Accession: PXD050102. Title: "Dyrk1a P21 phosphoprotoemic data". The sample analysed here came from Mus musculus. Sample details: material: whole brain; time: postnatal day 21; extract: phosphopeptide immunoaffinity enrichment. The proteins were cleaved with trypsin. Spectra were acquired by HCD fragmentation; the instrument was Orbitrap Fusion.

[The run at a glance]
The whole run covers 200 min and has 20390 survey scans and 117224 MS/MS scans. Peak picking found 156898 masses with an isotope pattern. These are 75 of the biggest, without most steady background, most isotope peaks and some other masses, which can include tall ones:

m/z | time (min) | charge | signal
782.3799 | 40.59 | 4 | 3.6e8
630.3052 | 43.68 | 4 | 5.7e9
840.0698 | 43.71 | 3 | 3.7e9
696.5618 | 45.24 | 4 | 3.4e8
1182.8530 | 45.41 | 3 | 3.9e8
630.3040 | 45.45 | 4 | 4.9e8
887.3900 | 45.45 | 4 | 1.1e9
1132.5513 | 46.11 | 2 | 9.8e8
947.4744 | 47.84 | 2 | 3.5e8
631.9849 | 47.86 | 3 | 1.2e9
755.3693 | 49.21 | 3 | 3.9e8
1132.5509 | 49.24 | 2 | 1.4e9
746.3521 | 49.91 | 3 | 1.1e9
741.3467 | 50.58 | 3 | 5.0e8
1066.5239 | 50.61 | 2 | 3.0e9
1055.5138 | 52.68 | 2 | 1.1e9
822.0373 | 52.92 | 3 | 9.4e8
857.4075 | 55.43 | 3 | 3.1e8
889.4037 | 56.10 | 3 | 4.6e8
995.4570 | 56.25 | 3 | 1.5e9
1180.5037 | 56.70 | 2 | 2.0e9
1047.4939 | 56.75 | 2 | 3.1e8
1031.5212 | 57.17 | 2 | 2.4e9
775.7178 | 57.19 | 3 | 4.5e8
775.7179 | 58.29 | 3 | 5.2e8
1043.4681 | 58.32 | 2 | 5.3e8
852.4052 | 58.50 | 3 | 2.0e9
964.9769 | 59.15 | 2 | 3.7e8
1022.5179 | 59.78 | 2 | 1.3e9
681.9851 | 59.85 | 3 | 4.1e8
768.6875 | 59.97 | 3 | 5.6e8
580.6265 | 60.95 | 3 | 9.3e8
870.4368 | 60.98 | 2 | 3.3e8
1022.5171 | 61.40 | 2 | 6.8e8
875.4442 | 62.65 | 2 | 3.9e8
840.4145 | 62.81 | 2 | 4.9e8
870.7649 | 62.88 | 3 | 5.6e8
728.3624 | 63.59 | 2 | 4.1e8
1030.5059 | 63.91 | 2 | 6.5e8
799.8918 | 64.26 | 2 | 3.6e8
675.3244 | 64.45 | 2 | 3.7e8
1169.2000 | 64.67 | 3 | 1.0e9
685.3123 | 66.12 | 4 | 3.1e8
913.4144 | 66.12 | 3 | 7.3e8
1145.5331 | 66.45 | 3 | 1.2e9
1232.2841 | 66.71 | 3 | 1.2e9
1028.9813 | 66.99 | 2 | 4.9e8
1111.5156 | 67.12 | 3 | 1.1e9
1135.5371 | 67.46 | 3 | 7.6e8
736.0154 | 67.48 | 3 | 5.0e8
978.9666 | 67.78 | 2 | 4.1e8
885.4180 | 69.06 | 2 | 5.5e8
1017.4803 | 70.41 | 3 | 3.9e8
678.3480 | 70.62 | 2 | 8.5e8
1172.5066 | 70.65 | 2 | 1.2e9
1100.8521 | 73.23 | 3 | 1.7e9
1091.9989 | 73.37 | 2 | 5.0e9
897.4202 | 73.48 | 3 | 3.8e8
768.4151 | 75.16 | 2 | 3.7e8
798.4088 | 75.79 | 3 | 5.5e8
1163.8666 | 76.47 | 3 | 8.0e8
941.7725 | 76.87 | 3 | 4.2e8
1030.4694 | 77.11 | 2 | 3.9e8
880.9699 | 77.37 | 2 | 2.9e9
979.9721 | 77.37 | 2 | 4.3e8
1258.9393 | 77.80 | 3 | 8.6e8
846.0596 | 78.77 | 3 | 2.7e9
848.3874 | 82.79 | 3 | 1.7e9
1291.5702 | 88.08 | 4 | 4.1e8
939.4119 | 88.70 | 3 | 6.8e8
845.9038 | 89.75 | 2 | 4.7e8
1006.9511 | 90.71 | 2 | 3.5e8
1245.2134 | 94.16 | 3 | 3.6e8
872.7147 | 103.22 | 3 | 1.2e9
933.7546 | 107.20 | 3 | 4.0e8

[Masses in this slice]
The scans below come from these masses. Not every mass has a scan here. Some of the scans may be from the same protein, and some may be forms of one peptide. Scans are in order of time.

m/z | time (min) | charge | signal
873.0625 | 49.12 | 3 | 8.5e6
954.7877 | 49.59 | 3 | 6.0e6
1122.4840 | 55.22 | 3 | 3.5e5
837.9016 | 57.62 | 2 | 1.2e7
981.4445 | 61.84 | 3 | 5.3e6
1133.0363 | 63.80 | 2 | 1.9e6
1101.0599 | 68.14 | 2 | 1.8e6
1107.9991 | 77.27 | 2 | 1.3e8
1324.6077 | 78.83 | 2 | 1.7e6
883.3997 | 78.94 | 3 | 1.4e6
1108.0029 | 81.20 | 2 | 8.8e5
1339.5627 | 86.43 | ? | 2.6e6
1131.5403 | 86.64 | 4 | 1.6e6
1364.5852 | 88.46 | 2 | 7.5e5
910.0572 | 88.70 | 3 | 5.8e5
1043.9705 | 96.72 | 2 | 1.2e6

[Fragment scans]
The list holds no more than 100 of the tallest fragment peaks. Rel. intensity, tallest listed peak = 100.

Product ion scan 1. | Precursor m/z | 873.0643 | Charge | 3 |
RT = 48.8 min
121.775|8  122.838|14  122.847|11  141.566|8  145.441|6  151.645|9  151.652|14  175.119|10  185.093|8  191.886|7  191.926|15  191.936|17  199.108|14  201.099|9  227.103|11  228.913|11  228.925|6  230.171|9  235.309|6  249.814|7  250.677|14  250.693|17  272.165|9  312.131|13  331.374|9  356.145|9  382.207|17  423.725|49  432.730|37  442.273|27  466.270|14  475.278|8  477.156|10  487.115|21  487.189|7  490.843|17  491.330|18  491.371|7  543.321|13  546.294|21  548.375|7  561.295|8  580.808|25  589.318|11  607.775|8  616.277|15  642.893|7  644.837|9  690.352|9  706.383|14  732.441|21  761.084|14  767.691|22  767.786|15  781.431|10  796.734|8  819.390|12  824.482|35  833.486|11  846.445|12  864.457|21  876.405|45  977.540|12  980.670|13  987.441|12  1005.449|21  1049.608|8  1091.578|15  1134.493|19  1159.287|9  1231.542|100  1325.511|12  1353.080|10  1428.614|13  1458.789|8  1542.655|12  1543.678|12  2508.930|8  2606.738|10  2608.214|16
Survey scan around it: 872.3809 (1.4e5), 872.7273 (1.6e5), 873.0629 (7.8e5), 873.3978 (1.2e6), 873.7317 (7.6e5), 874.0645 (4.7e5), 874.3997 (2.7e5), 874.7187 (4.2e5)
Interpreted peaks: 175.119 [y1+]; 199.108 [PE-CO internal]; 227.103 [PE internal]; 272.165 [b2++]; 356.145 [PEE internal]; 382.207 [b4++]; 423.725 [b5-H2O++]; 432.730 [b5++]; 442.273 [b1+]; 543.321 [b2+]; 546.294 [b7++]; 561.295 [y5+]; 580.808 [b8-H3PO4++]; 616.277 [y11++]; 644.837 [b9-H3PO4++]; 706.383 [b3+]; 819.390 [y7+]; 846.445 [b5-H2O+]; 864.457 [b5+]; 876.405 [y8+]; 977.540 [b6+]; 987.441 [y9-H2O+]; 1005.449 [y9+]; 1091.578 [b7+]; 1134.493 [y10+]; 1231.542 [y11+]; 1428.614 [y13-H3PO4+]; 1542.655 [y14-H3PO4+]
Candidate peptides:
* [+304.2071]-HTYGTINS[+79.9663]QPEEGEEESGLR (99%)
From: Osmosensitive cation channel TMEM63C (Tmem63c, Q8CBX0)

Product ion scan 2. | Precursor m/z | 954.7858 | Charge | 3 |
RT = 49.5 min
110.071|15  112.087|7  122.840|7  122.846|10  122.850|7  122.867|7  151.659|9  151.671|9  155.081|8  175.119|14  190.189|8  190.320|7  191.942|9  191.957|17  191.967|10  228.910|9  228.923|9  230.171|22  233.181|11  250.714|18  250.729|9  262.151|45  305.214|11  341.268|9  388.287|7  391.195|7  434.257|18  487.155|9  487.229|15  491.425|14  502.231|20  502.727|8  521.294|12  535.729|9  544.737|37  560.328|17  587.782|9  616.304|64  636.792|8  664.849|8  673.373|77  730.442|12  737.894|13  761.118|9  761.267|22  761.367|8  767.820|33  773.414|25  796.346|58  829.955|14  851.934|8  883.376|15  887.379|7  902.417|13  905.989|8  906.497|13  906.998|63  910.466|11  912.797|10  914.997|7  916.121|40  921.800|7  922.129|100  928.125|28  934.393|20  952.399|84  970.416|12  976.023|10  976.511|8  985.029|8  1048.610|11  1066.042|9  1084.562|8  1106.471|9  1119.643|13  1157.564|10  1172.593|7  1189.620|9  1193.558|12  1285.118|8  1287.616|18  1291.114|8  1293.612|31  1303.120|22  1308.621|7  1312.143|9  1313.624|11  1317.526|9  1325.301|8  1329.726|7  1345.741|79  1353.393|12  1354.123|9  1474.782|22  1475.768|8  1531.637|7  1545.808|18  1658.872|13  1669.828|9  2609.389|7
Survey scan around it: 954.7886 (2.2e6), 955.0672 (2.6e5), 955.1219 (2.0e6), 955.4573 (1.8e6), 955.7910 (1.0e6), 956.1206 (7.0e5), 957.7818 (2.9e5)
Interpreted peaks: 112.087 [imm. R-NH3]; 155.081 [PG internal]; 175.119 [y1+]; 262.151 [y2+]; 305.214 [cleaved tag]; 391.195 [y3+]; 434.257 [b1+]; 521.294 [b2+]; 560.328 [y7++]; 616.304 [y5+]; 673.373 [y9++]; 730.442 [PEAK[+304.2071] internal]; 737.894 [y10++]; 773.414 [y11++]; 796.346 [b4+]; 829.955 [y12++]; 883.376 [b5+]; 906.998 [y14++]; 922.129 [parent-H3PO4+++]; 952.399 [b6-H3PO4+]; 1048.610 [y6+]; 1106.471 [b8-H3PO4+]; 1119.643 [y7+]; 1317.526 [b9+]; 1345.741 [y9+]; 1474.782 [y10+]; 1545.808 [y11+]
Candidate peptides:
* [+304.2071]-ESC[+57.0215]DSS[+79.9663]PGLAEPEAK[+304.2071]PQESR (99%)
From: Transforming acidic coiled-coil-containing protein 1 (Tacc1, Q6Y685)

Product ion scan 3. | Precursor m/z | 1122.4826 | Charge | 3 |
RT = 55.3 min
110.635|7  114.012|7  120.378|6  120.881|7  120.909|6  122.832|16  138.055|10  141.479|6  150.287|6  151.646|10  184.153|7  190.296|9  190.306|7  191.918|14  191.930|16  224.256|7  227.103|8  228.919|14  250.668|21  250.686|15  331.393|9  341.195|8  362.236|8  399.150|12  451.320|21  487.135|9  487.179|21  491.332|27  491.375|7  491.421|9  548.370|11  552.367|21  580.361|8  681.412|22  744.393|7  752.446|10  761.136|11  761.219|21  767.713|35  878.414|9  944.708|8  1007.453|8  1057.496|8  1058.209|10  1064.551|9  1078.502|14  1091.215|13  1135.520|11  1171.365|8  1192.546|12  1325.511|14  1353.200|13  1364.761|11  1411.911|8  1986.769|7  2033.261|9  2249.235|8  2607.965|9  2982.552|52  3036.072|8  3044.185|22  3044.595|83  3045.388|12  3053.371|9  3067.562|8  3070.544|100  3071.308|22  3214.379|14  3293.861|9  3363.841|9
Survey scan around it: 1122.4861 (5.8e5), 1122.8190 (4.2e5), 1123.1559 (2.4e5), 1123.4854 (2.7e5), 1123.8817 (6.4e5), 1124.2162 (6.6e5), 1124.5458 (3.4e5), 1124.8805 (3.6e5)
Interpreted peaks: 362.236 [b1+]; 451.320 [y1+]; 552.367 [y2+]; 681.412 [y3+]; 752.446 [y4+]; 878.414 [b7+]; 1007.453 [b8+]; 1064.551 [y7-H3PO4+]; 1078.502 [b9+]; 1135.520 [b10+]; 1192.546 [b11+]
Candidate peptides:
* [+304.2071]-GSGAGEDEAGGPEGDPEEEEDS[+79.9663]QAETK[+304.2071] (90%)
From: Transforming acidic coiled-coil-containing protein 1 (Tacc1, Q6Y685)

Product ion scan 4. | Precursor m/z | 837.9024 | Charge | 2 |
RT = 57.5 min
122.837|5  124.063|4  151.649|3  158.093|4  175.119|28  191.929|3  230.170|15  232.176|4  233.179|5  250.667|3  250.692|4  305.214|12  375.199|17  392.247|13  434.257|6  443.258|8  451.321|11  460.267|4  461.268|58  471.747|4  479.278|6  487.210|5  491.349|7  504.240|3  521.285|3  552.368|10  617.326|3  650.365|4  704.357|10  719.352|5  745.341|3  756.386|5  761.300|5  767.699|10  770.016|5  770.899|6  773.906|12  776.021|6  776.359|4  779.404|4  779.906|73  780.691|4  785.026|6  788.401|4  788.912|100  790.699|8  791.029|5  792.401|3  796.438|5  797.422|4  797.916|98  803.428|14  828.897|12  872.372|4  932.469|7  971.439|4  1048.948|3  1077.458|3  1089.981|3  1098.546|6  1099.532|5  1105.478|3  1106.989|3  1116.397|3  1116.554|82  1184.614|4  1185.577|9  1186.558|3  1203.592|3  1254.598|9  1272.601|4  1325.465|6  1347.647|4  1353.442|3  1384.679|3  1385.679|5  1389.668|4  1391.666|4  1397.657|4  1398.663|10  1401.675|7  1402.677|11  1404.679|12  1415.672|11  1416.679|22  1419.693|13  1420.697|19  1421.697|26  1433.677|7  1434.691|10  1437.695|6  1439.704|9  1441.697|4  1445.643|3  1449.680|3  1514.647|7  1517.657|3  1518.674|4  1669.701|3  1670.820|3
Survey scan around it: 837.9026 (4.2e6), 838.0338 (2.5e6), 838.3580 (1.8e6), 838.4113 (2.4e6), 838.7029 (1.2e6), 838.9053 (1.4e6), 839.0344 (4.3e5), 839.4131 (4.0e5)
Interpreted peaks: 158.093 [y1-NH3+]; 175.119 [y1+]; 305.214 [cleaved tag]; 375.199 [y3+]; 392.247 [b1+]; 461.268 [b2-H3PO4+]; 487.210 [y4-NH3+]; 504.240 [y4+]; 617.326 [y5+]; 704.357 [y6+]; 788.912 [parent-H3PO4++]; 803.428 [y7+]; 828.897 [parent-H2O++]; 872.372 [b5+]; 932.469 [y8+]; 971.439 [b6+]; 1098.546 [y10-H2O+]; 1099.532 [y10-NH3+]; 1116.554 [y10+]; 1185.577 [y11-H3PO4+]
Candidate peptides:
* [+304.2071]-SS[+79.9663]PSEVSLEAER (98%)
From: Osmosensitive cation channel TMEM63C (Tmem63c, Q8CBX0)

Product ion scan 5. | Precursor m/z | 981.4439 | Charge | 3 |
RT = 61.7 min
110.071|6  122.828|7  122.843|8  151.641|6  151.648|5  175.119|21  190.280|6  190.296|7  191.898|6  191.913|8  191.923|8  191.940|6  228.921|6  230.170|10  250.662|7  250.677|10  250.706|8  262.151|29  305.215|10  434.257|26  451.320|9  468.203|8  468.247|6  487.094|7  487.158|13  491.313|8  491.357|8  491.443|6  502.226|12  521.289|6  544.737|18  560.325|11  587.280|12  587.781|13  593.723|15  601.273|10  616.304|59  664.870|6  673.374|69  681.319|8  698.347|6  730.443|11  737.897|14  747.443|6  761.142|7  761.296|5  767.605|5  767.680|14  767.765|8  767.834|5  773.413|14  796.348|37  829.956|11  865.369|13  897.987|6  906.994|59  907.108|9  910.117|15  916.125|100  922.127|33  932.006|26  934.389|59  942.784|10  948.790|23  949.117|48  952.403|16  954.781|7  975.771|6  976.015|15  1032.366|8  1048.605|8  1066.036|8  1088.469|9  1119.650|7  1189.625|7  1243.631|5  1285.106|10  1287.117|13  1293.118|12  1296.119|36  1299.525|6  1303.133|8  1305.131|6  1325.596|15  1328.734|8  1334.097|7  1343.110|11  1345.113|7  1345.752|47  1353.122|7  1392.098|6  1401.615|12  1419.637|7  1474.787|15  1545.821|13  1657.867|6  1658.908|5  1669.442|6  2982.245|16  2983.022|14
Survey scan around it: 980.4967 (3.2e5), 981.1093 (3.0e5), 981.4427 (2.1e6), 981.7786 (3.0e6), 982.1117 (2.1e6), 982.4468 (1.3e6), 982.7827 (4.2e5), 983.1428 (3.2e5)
Relative to scan 2, the neutral mass is about 79.97 Da heavier. The peaks in common include that scan's y9+, y9++, y10+, y10++, y11+, y11++, y12++ and y14++.
Interpreted peaks: 175.119 [y1+]; 262.151 [y2+]; 305.215 [cleaved tag]; 434.257 [b1+]; 468.247 [PGLAE internal]; 502.226 [y4-NH3+]; 521.289 [b2+]; 560.325 [y7++]; 616.304 [y5+]; 673.374 [y9++]; 681.319 [b3+]; 730.443 [PEAK[+304.2071] internal]; 737.897 [y10++]; 773.413 [y11++]; 796.348 [b4+]; 829.956 [y12++]; 865.369 [b5-H3PO4+]; 897.987 [y14-H2O++]; 906.994 [y14++]; 948.790 [parent-H3PO4+++]; 949.117 [parent-H3PO4+++ isotope]; 975.771 [parent-NH3+++]; 1032.366 [b6-H3PO4+]; 1048.605 [y6+]; 1119.650 [y7+]; 1299.525 [b9-H3PO4+]; 1345.752 [y9+]; 1474.787 [y10+]; 1545.821 [y11+]; 1658.908 [y12+]
Candidate peptides:
* [+304.2071]-ESC[+57.0215]DS[+79.9663]S[+79.9663]PGLAEPEAK[+304.2071]PQESR (99%)
From: Transforming acidic coiled-coil-containing protein 1 (Tacc1, Q6Y685)

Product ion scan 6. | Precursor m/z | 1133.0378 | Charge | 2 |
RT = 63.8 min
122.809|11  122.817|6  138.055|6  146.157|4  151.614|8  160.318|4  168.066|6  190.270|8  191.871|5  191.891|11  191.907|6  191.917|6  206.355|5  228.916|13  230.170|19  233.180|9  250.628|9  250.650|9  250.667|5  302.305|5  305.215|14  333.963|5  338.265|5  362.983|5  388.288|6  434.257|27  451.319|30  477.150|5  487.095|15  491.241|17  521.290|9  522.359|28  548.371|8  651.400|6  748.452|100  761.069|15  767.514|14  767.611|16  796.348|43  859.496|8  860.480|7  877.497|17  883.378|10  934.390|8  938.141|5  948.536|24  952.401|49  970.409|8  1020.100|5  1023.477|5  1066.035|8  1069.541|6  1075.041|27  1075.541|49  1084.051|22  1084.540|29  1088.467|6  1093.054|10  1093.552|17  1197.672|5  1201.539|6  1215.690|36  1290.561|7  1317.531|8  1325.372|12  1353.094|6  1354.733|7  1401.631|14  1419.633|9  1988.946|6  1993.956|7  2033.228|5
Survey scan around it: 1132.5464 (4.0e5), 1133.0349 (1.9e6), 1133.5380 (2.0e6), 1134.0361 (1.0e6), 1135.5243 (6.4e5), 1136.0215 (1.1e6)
Relative to scan 2, this peptide measures about 597.27 Da lighter. Recurring here: that scan's b1+, b2+, b4+, b5+ and b9+. Moved by the same mass: scan 2's y7+ to 522.359 (y2+ here), y9+ to 748.452 (y4+ here), y10+ to 877.497 (y5+ here), y11+ to 948.536 (y6+ here).
Interpreted peaks: 305.215 [cleaved tag]; 434.257 [b1+]; 451.319 [y1+]; 521.290 [b2+]; 522.359 [y2+]; 651.400 [y3+]; 748.452 [y4+]; 796.348 [b4+]; 877.497 [y5+]; 883.378 [b5+]; 948.536 [y6+]; 952.401 [b6-H3PO4+]; 1084.051 [parent-H3PO4++]; 1197.672 [y9-H2O+]; 1215.690 [y9+]; 1317.531 [b9+]; 1419.633 [b11-H3PO4+]
Candidate peptides:
* [+304.2071]-ESC[+57.0215]DSS[+79.9663]PGLAEPEAK[+304.2071] (98%)
From: Transforming acidic coiled-coil-containing protein 1 (Tacc1, Q6Y685)

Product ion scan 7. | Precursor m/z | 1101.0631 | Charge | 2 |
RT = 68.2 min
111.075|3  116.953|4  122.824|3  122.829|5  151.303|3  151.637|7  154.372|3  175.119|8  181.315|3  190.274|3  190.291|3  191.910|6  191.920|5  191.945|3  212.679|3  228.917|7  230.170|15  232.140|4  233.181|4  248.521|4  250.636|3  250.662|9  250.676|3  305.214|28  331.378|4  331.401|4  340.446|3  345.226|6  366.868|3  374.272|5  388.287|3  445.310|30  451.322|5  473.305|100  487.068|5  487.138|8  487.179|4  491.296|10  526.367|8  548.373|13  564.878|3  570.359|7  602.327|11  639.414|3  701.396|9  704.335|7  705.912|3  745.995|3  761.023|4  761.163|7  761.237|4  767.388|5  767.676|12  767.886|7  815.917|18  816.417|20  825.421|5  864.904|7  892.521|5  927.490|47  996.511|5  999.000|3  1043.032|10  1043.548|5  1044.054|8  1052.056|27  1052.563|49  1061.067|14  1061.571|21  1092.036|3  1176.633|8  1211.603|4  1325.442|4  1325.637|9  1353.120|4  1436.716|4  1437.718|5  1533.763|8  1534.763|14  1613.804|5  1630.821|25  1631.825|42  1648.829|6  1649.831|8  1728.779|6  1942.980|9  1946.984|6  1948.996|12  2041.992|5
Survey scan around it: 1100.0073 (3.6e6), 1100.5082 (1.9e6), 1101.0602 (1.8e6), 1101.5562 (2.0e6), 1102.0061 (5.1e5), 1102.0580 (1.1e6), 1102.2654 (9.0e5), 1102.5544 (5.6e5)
Interpreted peaks: 175.119 [y1+]; 232.140 [y2+]; 305.214 [cleaved tag]; 345.226 [y3+]; 374.272 [a1+]; 445.310 [a2+]; 473.305 [b2+]; 570.359 [b3+]; 602.327 [y5+]; 701.396 [y6+]; 767.388 [y14-H3PO4++]; 767.886 [y14-H3PO4++ isotope]; 815.917 [y15-H3PO4++]; 816.417 [y15-H3PO4++ isotope]; 864.904 [y15++]; 892.521 [b6+]; 927.490 [y8+]; 996.511 [y9-H3PO4+]; 1052.056 [parent-H3PO4++]; 1052.563 [parent-H3PO4++ isotope]; 1092.036 [parent-H2O++]; 1176.633 [b9-H3PO4+]; 1211.603 [y11-H3PO4+]; 1436.716 [y13-H3PO4+]; 1437.718 [y13-H3PO4+ isotope]; 1533.763 [y14-H3PO4+]; 1534.763 [y14-H3PO4+ isotope]; 1728.779 [y15+]
Candidate peptides:
* [+304.2071]-PAPPPQSQS[+79.9663]PEVEQLGR (95%)
From: Nuclear pore complex protein Nup98-Nup96 (Nup98, Q6PFD9)

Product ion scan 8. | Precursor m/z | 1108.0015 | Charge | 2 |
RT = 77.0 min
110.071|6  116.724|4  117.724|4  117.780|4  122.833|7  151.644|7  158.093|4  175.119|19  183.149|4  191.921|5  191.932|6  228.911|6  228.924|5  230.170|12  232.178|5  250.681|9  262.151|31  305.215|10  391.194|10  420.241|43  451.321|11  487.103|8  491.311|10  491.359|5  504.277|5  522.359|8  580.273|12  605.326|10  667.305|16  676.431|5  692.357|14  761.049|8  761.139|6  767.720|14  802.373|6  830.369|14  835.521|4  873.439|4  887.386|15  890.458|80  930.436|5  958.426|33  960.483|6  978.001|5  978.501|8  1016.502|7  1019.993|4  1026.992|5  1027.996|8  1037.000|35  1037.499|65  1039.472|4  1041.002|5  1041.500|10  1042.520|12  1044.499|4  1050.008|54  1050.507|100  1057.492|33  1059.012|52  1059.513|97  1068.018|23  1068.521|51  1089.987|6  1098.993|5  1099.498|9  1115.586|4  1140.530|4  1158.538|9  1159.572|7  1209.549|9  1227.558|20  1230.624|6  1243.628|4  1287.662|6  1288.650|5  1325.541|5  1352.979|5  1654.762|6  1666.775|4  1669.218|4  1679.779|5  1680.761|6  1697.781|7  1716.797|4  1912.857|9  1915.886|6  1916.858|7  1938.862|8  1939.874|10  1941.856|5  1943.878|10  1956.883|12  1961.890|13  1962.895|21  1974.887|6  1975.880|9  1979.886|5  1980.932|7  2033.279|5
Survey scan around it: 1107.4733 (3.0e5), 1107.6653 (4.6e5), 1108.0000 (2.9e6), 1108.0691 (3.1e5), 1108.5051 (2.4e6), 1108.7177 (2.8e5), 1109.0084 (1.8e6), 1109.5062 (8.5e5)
Interpreted peaks: 158.093 [y1-NH3+]; 175.119 [y1+]; 262.151 [y2+]; 305.215 [cleaved tag]; 391.194 [y3+]; 420.241 [b1+]; 504.277 [y4+]; 580.273 [b2+]; 605.326 [y5+]; 667.305 [b3+]; 692.357 [y6+]; 802.373 [a4+]; 830.369 [b4+]; 873.439 [y8-NH3+]; 887.386 [b5+]; 890.458 [y8+]; 930.436 [a6+]; 958.426 [b6+]; 1057.492 [b7+]; 1059.012 [parent-H3PO4++]; 1059.513 [parent-H3PO4++ isotope]; 1098.993 [parent-H2O++]; 1099.498 [parent-H2O++ isotope]; 1140.530 [b8-H2O+]; 1158.538 [b8+]; 1227.558 [b9-H3PO4+]; 1230.624 [y12-H3PO4+]; 1287.662 [y13-H3PO4+]; 1325.541 [b9+]; 1697.781 [y16-H3PO4+]
Candidate peptides:
* [+304.2071]-DC[+57.0215]SYGAVTS[+79.9663]PTSTLESR (95%)
From: Protein TANC2 (Tanc2, A2A690)

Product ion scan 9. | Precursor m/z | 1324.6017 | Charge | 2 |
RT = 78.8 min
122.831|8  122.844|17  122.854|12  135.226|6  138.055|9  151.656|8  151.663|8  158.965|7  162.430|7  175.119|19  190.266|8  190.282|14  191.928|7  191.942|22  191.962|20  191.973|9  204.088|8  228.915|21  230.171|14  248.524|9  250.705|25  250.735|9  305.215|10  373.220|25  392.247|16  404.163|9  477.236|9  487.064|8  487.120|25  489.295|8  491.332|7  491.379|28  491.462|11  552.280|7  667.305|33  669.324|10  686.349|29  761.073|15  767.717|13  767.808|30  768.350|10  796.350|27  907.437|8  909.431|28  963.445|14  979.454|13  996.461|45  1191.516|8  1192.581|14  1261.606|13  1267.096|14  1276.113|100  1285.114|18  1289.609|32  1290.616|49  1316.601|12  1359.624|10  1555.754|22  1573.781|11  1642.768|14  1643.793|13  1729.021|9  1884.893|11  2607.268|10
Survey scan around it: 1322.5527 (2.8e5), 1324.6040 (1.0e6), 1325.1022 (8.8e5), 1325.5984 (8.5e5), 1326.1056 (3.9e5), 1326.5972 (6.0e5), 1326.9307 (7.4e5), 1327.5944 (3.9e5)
Interpreted peaks: 175.119 [y1+]; 305.215 [cleaved tag]; 373.220 [y3+]; 392.247 [b1+]; 552.280 [b2+]; 667.305 [b3+]; 669.324 [y6-NH3+]; 686.349 [y6+]; 768.350 [a4+]; 796.350 [b4+]; 909.431 [b5+]; 963.445 [y9+]; 996.461 [b6+]; 1192.581 [b8+]; 1261.606 [b9-H3PO4+]; 1289.609 [y12+]; 1290.616 [y12+ isotope]
Candidate peptides:
* [+304.2071]-SC[+57.0215]DELSPVS[+79.9663]PTQGGYPSEPTR (95%)
From: Protein TANC2 (Tanc2, A2A690)

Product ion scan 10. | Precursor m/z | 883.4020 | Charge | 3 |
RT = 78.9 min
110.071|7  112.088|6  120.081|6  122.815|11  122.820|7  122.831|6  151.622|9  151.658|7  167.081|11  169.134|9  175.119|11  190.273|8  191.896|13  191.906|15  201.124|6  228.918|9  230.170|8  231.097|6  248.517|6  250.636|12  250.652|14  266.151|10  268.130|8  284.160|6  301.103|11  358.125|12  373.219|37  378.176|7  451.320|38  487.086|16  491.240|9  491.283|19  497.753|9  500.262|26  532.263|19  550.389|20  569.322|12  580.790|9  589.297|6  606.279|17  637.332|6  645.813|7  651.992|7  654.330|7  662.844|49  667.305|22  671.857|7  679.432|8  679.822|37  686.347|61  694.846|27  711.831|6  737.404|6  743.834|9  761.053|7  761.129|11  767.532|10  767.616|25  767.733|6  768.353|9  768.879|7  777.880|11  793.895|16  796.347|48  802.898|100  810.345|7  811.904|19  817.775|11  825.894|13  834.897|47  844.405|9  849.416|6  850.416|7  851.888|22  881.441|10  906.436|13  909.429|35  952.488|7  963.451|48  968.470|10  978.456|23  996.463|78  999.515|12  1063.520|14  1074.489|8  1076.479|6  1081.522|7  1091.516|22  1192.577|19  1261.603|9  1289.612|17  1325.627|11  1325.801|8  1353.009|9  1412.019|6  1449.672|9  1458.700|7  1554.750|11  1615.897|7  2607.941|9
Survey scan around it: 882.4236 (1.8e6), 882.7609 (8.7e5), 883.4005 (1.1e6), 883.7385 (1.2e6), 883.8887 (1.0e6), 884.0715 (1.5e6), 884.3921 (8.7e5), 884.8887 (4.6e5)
Same neutral mass as scan 9, at another charge and at about the same time. Recurring here: scan 9's b5+, b6+, b8+, y1+, y3+, y6+, y9+ and y12+.
Interpreted peaks: 112.088 [imm. R-NH3]; 175.119 [y1+]; 266.151 [SPV-H2O internal]; 284.160 [SPV internal]; 373.219 [y3+]; 589.297 [y5+]; 667.305 [b3+]; 679.822 [y13-H3PO4++]; 686.347 [y6+]; 768.353 [a4+]; 777.880 [y15-H3PO4++]; 796.347 [b4+]; 849.416 [y7+]; 881.441 [a5+]; 906.436 [y8+]; 909.429 [b5+]; 963.451 [y9+]; 968.470 [a6+]; 978.456 [b6-H2O+]; 996.463 [b6+]; 1074.489 [y10-NH3+]; 1091.516 [y10+]; 1192.577 [b8+]; 1261.603 [b9-H3PO4+]; 1289.612 [y12+]; 1554.750 [y15-H3PO4+]
Candidate peptides:
* [+304.2071]-SC[+57.0215]DELSPVS[+79.9663]PTQGGYPSEPTR (98%)
From: Protein TANC2 (Tanc2, A2A690)

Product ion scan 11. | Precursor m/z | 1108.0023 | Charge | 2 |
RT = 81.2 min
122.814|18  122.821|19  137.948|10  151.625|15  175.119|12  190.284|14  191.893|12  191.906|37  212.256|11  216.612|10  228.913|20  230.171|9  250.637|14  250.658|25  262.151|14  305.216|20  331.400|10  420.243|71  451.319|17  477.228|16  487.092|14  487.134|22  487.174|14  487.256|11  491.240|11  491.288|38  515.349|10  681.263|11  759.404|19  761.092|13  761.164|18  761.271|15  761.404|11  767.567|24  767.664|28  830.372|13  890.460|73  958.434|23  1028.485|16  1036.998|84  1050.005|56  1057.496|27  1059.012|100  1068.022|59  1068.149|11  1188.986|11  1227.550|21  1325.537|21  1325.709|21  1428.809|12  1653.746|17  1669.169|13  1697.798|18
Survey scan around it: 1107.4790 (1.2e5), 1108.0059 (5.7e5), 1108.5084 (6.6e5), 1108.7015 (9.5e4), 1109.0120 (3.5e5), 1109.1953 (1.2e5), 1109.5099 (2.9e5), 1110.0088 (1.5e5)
The same precursor as scan 8, but 4 min later. Shared peaks include scan 8's b1+, b4+, b6+, b7+, b9+, y1+, y2+ and y8+.
Interpreted peaks: 175.119 [y1+]; 262.151 [y2+]; 305.216 [cleaved tag]; 420.243 [b1+]; 487.256 [y4-NH3+]; 830.372 [b4+]; 890.460 [y8+]; 958.434 [b6+]; 1057.496 [b7+]; 1059.012 [parent-H3PO4++]; 1325.537 [b9+]; 1697.798 [y16-H3PO4+]
Candidate peptides:
* [+304.2071]-DC[+57.0215]SYGAVTS[+79.9663]PTSTLESR (80%)
* [+304.2071]-DC[+57.0215]SYGAVT[+79.9663]SPTSTLESR (10%)
From: Protein TANC2 (Tanc2, A2A690)

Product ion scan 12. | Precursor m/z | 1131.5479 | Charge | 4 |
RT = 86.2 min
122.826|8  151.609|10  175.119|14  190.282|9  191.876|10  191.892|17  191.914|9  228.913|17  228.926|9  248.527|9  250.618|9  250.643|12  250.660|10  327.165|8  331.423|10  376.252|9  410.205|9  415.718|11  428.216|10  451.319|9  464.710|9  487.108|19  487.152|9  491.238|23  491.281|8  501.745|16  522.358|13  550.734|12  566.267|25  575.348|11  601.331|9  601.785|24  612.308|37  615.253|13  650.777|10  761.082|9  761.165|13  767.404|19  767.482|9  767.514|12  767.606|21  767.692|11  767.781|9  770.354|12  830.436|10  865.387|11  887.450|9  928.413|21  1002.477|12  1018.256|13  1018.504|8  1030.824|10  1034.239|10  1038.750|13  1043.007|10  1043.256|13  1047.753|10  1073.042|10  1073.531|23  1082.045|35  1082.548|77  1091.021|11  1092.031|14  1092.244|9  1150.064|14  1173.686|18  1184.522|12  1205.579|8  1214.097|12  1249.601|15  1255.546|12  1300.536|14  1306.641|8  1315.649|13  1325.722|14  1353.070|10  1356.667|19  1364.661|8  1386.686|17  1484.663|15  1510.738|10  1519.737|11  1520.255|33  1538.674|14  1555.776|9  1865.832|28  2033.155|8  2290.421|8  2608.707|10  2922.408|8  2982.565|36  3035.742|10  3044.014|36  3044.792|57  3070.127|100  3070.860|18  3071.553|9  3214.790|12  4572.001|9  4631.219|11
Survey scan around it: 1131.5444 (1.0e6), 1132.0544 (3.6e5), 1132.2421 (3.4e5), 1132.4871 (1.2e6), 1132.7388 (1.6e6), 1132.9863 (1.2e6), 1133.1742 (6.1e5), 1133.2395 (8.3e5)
Interpreted peaks: 175.119 [y1+]; 327.165 [PTQ internal]; 376.252 [b1+]; 428.216 [PTQT internal]; 575.348 [b3+]; 612.308 [y6+]; 830.436 [b6-H3PO4+]; 887.450 [b7-H3PO4+]; 928.413 [b6+]; 1002.477 [b8-H3PO4+]; 1184.522 [y12+]; 1205.579 [y21-NH3++]; 1214.097 [y21++]; 1249.601 [y22++]; 1255.546 [y13+]; 1300.536 [b10+]; 1315.649 [b11-H3PO4+]; 1356.667 [y24++]; 1386.686 [b12-H3PO4+]; 1484.663 [b12+]; 1510.738 [y27-H2O++]; 1519.737 [y27++]; 1538.674 [y16+]; 1865.832 [y19+]
Candidate peptides:
* [+304.2071]-AAQS[+79.9663]GEGDEALAPTQTLAEK[+304.2071]PTEGPEAGGAEEEPPGGER with an M+1 precursor (85%)
* [+304.2071]-AAQS[+79.9663]GEGDEALAPTQ[+0.9840]TLAEK[+304.2071]PTEGPEAGGAEEEPPGGER (5%)
From: STE20-like serine/threonine-protein kinase (Slk, O54988)

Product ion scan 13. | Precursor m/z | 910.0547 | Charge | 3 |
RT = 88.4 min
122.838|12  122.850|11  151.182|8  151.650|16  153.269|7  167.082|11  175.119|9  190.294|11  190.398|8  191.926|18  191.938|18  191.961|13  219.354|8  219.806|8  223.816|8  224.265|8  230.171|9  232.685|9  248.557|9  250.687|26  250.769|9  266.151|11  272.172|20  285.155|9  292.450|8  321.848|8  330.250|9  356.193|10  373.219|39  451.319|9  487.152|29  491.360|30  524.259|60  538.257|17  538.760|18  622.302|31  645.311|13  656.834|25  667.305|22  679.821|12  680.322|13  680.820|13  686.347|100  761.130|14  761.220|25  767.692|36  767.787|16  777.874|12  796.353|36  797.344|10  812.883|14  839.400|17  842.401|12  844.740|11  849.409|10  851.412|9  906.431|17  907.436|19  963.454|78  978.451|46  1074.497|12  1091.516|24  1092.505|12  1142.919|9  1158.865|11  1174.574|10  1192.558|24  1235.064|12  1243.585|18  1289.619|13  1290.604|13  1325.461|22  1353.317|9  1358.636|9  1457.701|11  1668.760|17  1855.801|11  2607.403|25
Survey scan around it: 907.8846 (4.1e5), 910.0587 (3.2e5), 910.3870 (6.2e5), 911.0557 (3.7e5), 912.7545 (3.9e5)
Against scan 9, the neutral mass is about 79.95 Da heavier. Recurring here: that scan's b3+, b4+, y1+, y3+, y6+, y9+ and y12+.
Interpreted peaks: 175.119 [y1+]; 356.193 [y3-NH3+]; 373.219 [y3+]; 645.311 [y12++]; 667.305 [b3+]; 679.821 [y13-H3PO4++]; 680.322 [y13-H3PO4++ isotope]; 680.820 [y13-H3PO4++ 2nd isotope]; 686.347 [y6+]; 777.874 [y15-H3PO4++]; 796.353 [b4+]; 849.409 [y7+]; 906.431 [y8+]; 907.436 [y8+ isotope]; 963.454 [y9+]; 978.451 [b6-H3PO4+]; 1074.497 [y10-NH3+]; 1091.516 [y10+]; 1174.574 [b8-H3PO4+]; 1192.558 [y11+]; 1289.619 [y12+]; 1358.636 [y13-H3PO4+]; 1457.701 [y14-H3PO4+]
Candidate peptides:
* [+304.2071]-SC[+57.0215]DELS[+79.9663]PVS[+79.9663]PTQGGYPSEPTR (99%)
From: Protein TANC2 (Tanc2, A2A690)

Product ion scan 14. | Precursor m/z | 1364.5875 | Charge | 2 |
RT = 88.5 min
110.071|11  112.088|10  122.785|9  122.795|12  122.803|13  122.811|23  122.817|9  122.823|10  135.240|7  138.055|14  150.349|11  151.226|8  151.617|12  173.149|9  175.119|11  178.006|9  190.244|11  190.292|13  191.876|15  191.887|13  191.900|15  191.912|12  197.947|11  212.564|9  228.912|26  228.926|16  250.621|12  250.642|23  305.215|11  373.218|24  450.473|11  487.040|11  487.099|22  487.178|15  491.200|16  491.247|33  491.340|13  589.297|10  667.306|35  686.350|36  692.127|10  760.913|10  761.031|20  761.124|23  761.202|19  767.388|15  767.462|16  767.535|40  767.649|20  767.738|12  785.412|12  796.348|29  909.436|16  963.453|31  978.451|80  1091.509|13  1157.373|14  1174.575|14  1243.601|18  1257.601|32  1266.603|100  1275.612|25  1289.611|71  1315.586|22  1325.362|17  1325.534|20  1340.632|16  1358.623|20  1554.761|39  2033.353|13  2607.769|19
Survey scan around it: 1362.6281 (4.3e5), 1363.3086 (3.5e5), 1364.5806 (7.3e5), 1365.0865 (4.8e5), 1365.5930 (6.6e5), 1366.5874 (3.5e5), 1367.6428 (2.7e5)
The same neutral mass as scan 13, in a different charge state and at about the same time. Recurring here: that scan's b3+, b4+, y1+, y3+, y6+, y9+, y10+ and y12+.
Interpreted peaks: 112.088 [imm. R-NH3]; 175.119 [y1+]; 305.215 [cleaved tag]; 373.218 [y3+]; 589.297 [y5+]; 667.306 [b3+]; 686.350 [y6+]; 796.348 [b4+]; 909.436 [b5+]; 963.453 [y9+]; 978.451 [b6-H3PO4+]; 1091.509 [y10+]; 1174.575 [b8-H3PO4+]; 1289.611 [y12+]; 1315.586 [parent-H3PO4++]; 1358.623 [y13-H3PO4+]; 1554.761 [y15-H3PO4+]
Candidate peptides:
* [+304.2071]-SC[+57.0215]DELS[+79.9663]PVS[+79.9663]PTQGGYPSEPTR (98%)
From: Protein TANC2 (Tanc2, A2A690)

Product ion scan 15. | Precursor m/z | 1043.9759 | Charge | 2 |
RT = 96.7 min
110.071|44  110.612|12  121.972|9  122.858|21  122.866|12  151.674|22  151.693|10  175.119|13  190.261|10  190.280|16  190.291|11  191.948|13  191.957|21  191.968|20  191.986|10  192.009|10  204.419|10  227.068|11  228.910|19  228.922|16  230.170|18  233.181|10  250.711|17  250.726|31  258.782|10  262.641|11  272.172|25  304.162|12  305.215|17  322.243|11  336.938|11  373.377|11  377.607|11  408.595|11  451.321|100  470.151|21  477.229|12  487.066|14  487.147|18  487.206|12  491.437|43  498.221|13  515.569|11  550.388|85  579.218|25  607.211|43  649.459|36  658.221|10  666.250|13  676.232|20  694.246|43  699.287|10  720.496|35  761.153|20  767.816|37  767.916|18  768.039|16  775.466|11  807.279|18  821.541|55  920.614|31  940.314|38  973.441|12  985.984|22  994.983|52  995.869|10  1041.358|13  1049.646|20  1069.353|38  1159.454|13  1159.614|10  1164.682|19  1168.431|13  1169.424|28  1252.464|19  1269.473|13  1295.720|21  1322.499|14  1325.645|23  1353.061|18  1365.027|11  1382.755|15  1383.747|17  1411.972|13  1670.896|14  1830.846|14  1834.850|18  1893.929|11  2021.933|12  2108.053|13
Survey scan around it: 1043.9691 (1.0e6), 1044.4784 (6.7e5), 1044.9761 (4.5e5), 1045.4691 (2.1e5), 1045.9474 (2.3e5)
Interpreted peaks: 110.071 [imm. H]; 227.068 [b2-H3PO4+]; 305.215 [cleaved tag]; 451.321 [y1+]; 470.151 [b4-H3PO4+]; 550.388 [y2+]; 607.211 [b5-H3PO4+]; 649.459 [y3+]; 694.246 [b6-H3PO4+]; 720.496 [y4+]; 821.541 [y5+]; 920.614 [y6+]; 940.314 [b8-H3PO4+]; 994.983 [parent-H3PO4++]; 1049.646 [y7+]; 1069.353 [b9-H3PO4+]; 1164.682 [y8+]; 1168.431 [b10-H3PO4+]; 1269.473 [b11-H3PO4+]; 1295.720 [y9+]; 1382.755 [y10+]; 1383.747 [y10+ isotope]
Candidate peptides:
* [+42.0106]-S[+79.9663]DQDHSMDEVTAVVK[+304.2071] (99%)
From: Transcription factor Sp1 (Sp1, O89090)

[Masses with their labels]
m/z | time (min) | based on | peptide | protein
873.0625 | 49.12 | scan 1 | [+304.2071]-HTYGTINS[+79.9663]QPEEGEEESGLR | Tmem63c
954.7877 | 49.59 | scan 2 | [+304.2071]-ESC[+57.0215]DSS[+79.9663]PGLAEPEAK[+304.2071]PQESR | Tacc1
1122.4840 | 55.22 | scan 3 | [+304.2071]-GSGAGEDEAGGPEGDPEEEEDS[+79.9663]QAETK[+304.2071] | Tacc1
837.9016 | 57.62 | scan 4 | [+304.2071]-SS[+79.9663]PSEVSLEAER | Tmem63c
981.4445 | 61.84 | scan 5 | [+304.2071]-ESC[+57.0215]DS[+79.9663]S[+79.9663]PGLAEPEAK[+304.2071]PQESR | Tacc1
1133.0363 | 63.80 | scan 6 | [+304.2071]-ESC[+57.0215]DSS[+79.9663]PGLAEPEAK[+304.2071] | Tacc1
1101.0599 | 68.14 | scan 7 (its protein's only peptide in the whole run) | [+304.2071]-PAPPPQSQS[+79.9663]PEVEQLGR | Nup98 (rests on one peptide)
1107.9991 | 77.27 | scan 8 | [+304.2071]-DC[+57.0215]SYGAVTS[+79.9663]PTSTLESR | Tanc2
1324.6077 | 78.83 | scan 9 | [+304.2071]-SC[+57.0215]DELSPVS[+79.9663]PTQGGYPSEPTR | Tanc2
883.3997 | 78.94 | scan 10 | [+304.2071]-SC[+57.0215]DELSPVS[+79.9663]PTQGGYPSEPTR | Tanc2
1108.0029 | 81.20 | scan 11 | [+304.2071]-DC[+57.0215]SYGAVTS[+79.9663]PTSTLESR (site uncertain) | Tanc2
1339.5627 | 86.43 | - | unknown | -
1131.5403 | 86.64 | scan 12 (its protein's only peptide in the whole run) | [+304.2071]-AAQS[+79.9663]GEGDEALAPTQTLAEK[+304.2071]PTEGPEAGGAEEEPPGGER with an M+1 precursor | Slk (rests on one peptide)
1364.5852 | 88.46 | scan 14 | [+304.2071]-SC[+57.0215]DELS[+79.9663]PVS[+79.9663]PTQGGYPSEPTR | Tanc2
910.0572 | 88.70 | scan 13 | [+304.2071]-SC[+57.0215]DELS[+79.9663]PVS[+79.9663]PTQGGYPSEPTR | Tanc2
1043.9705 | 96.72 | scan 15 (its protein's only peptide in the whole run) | [+42.0106]-S[+79.9663]DQDHSMDEVTAVVK[+304.2071] | Sp1 (rests on one peptide)

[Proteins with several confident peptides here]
- Scans 1 and 4: 2 peptides of Osmosensitive cation channel TMEM63C (Tmem63c, Q8CBX0). These scans cover residues 88-99 and 761-780 of its 802 residues.
- Scans 2, 3, 5 and 6: 3 peptides of Transforming acidic coiled-coil-containing protein 1 (Tacc1, Q6Y685). These scans cover residues 24-50 and 77-96 of its 774 residues.
- Scans 8, 9, 10, 11, 13 and 14: 2 peptides of Protein TANC2 (Tanc2, A2A690). These scans cover residues 161-177 and 1823-1843 of its 1994 residues.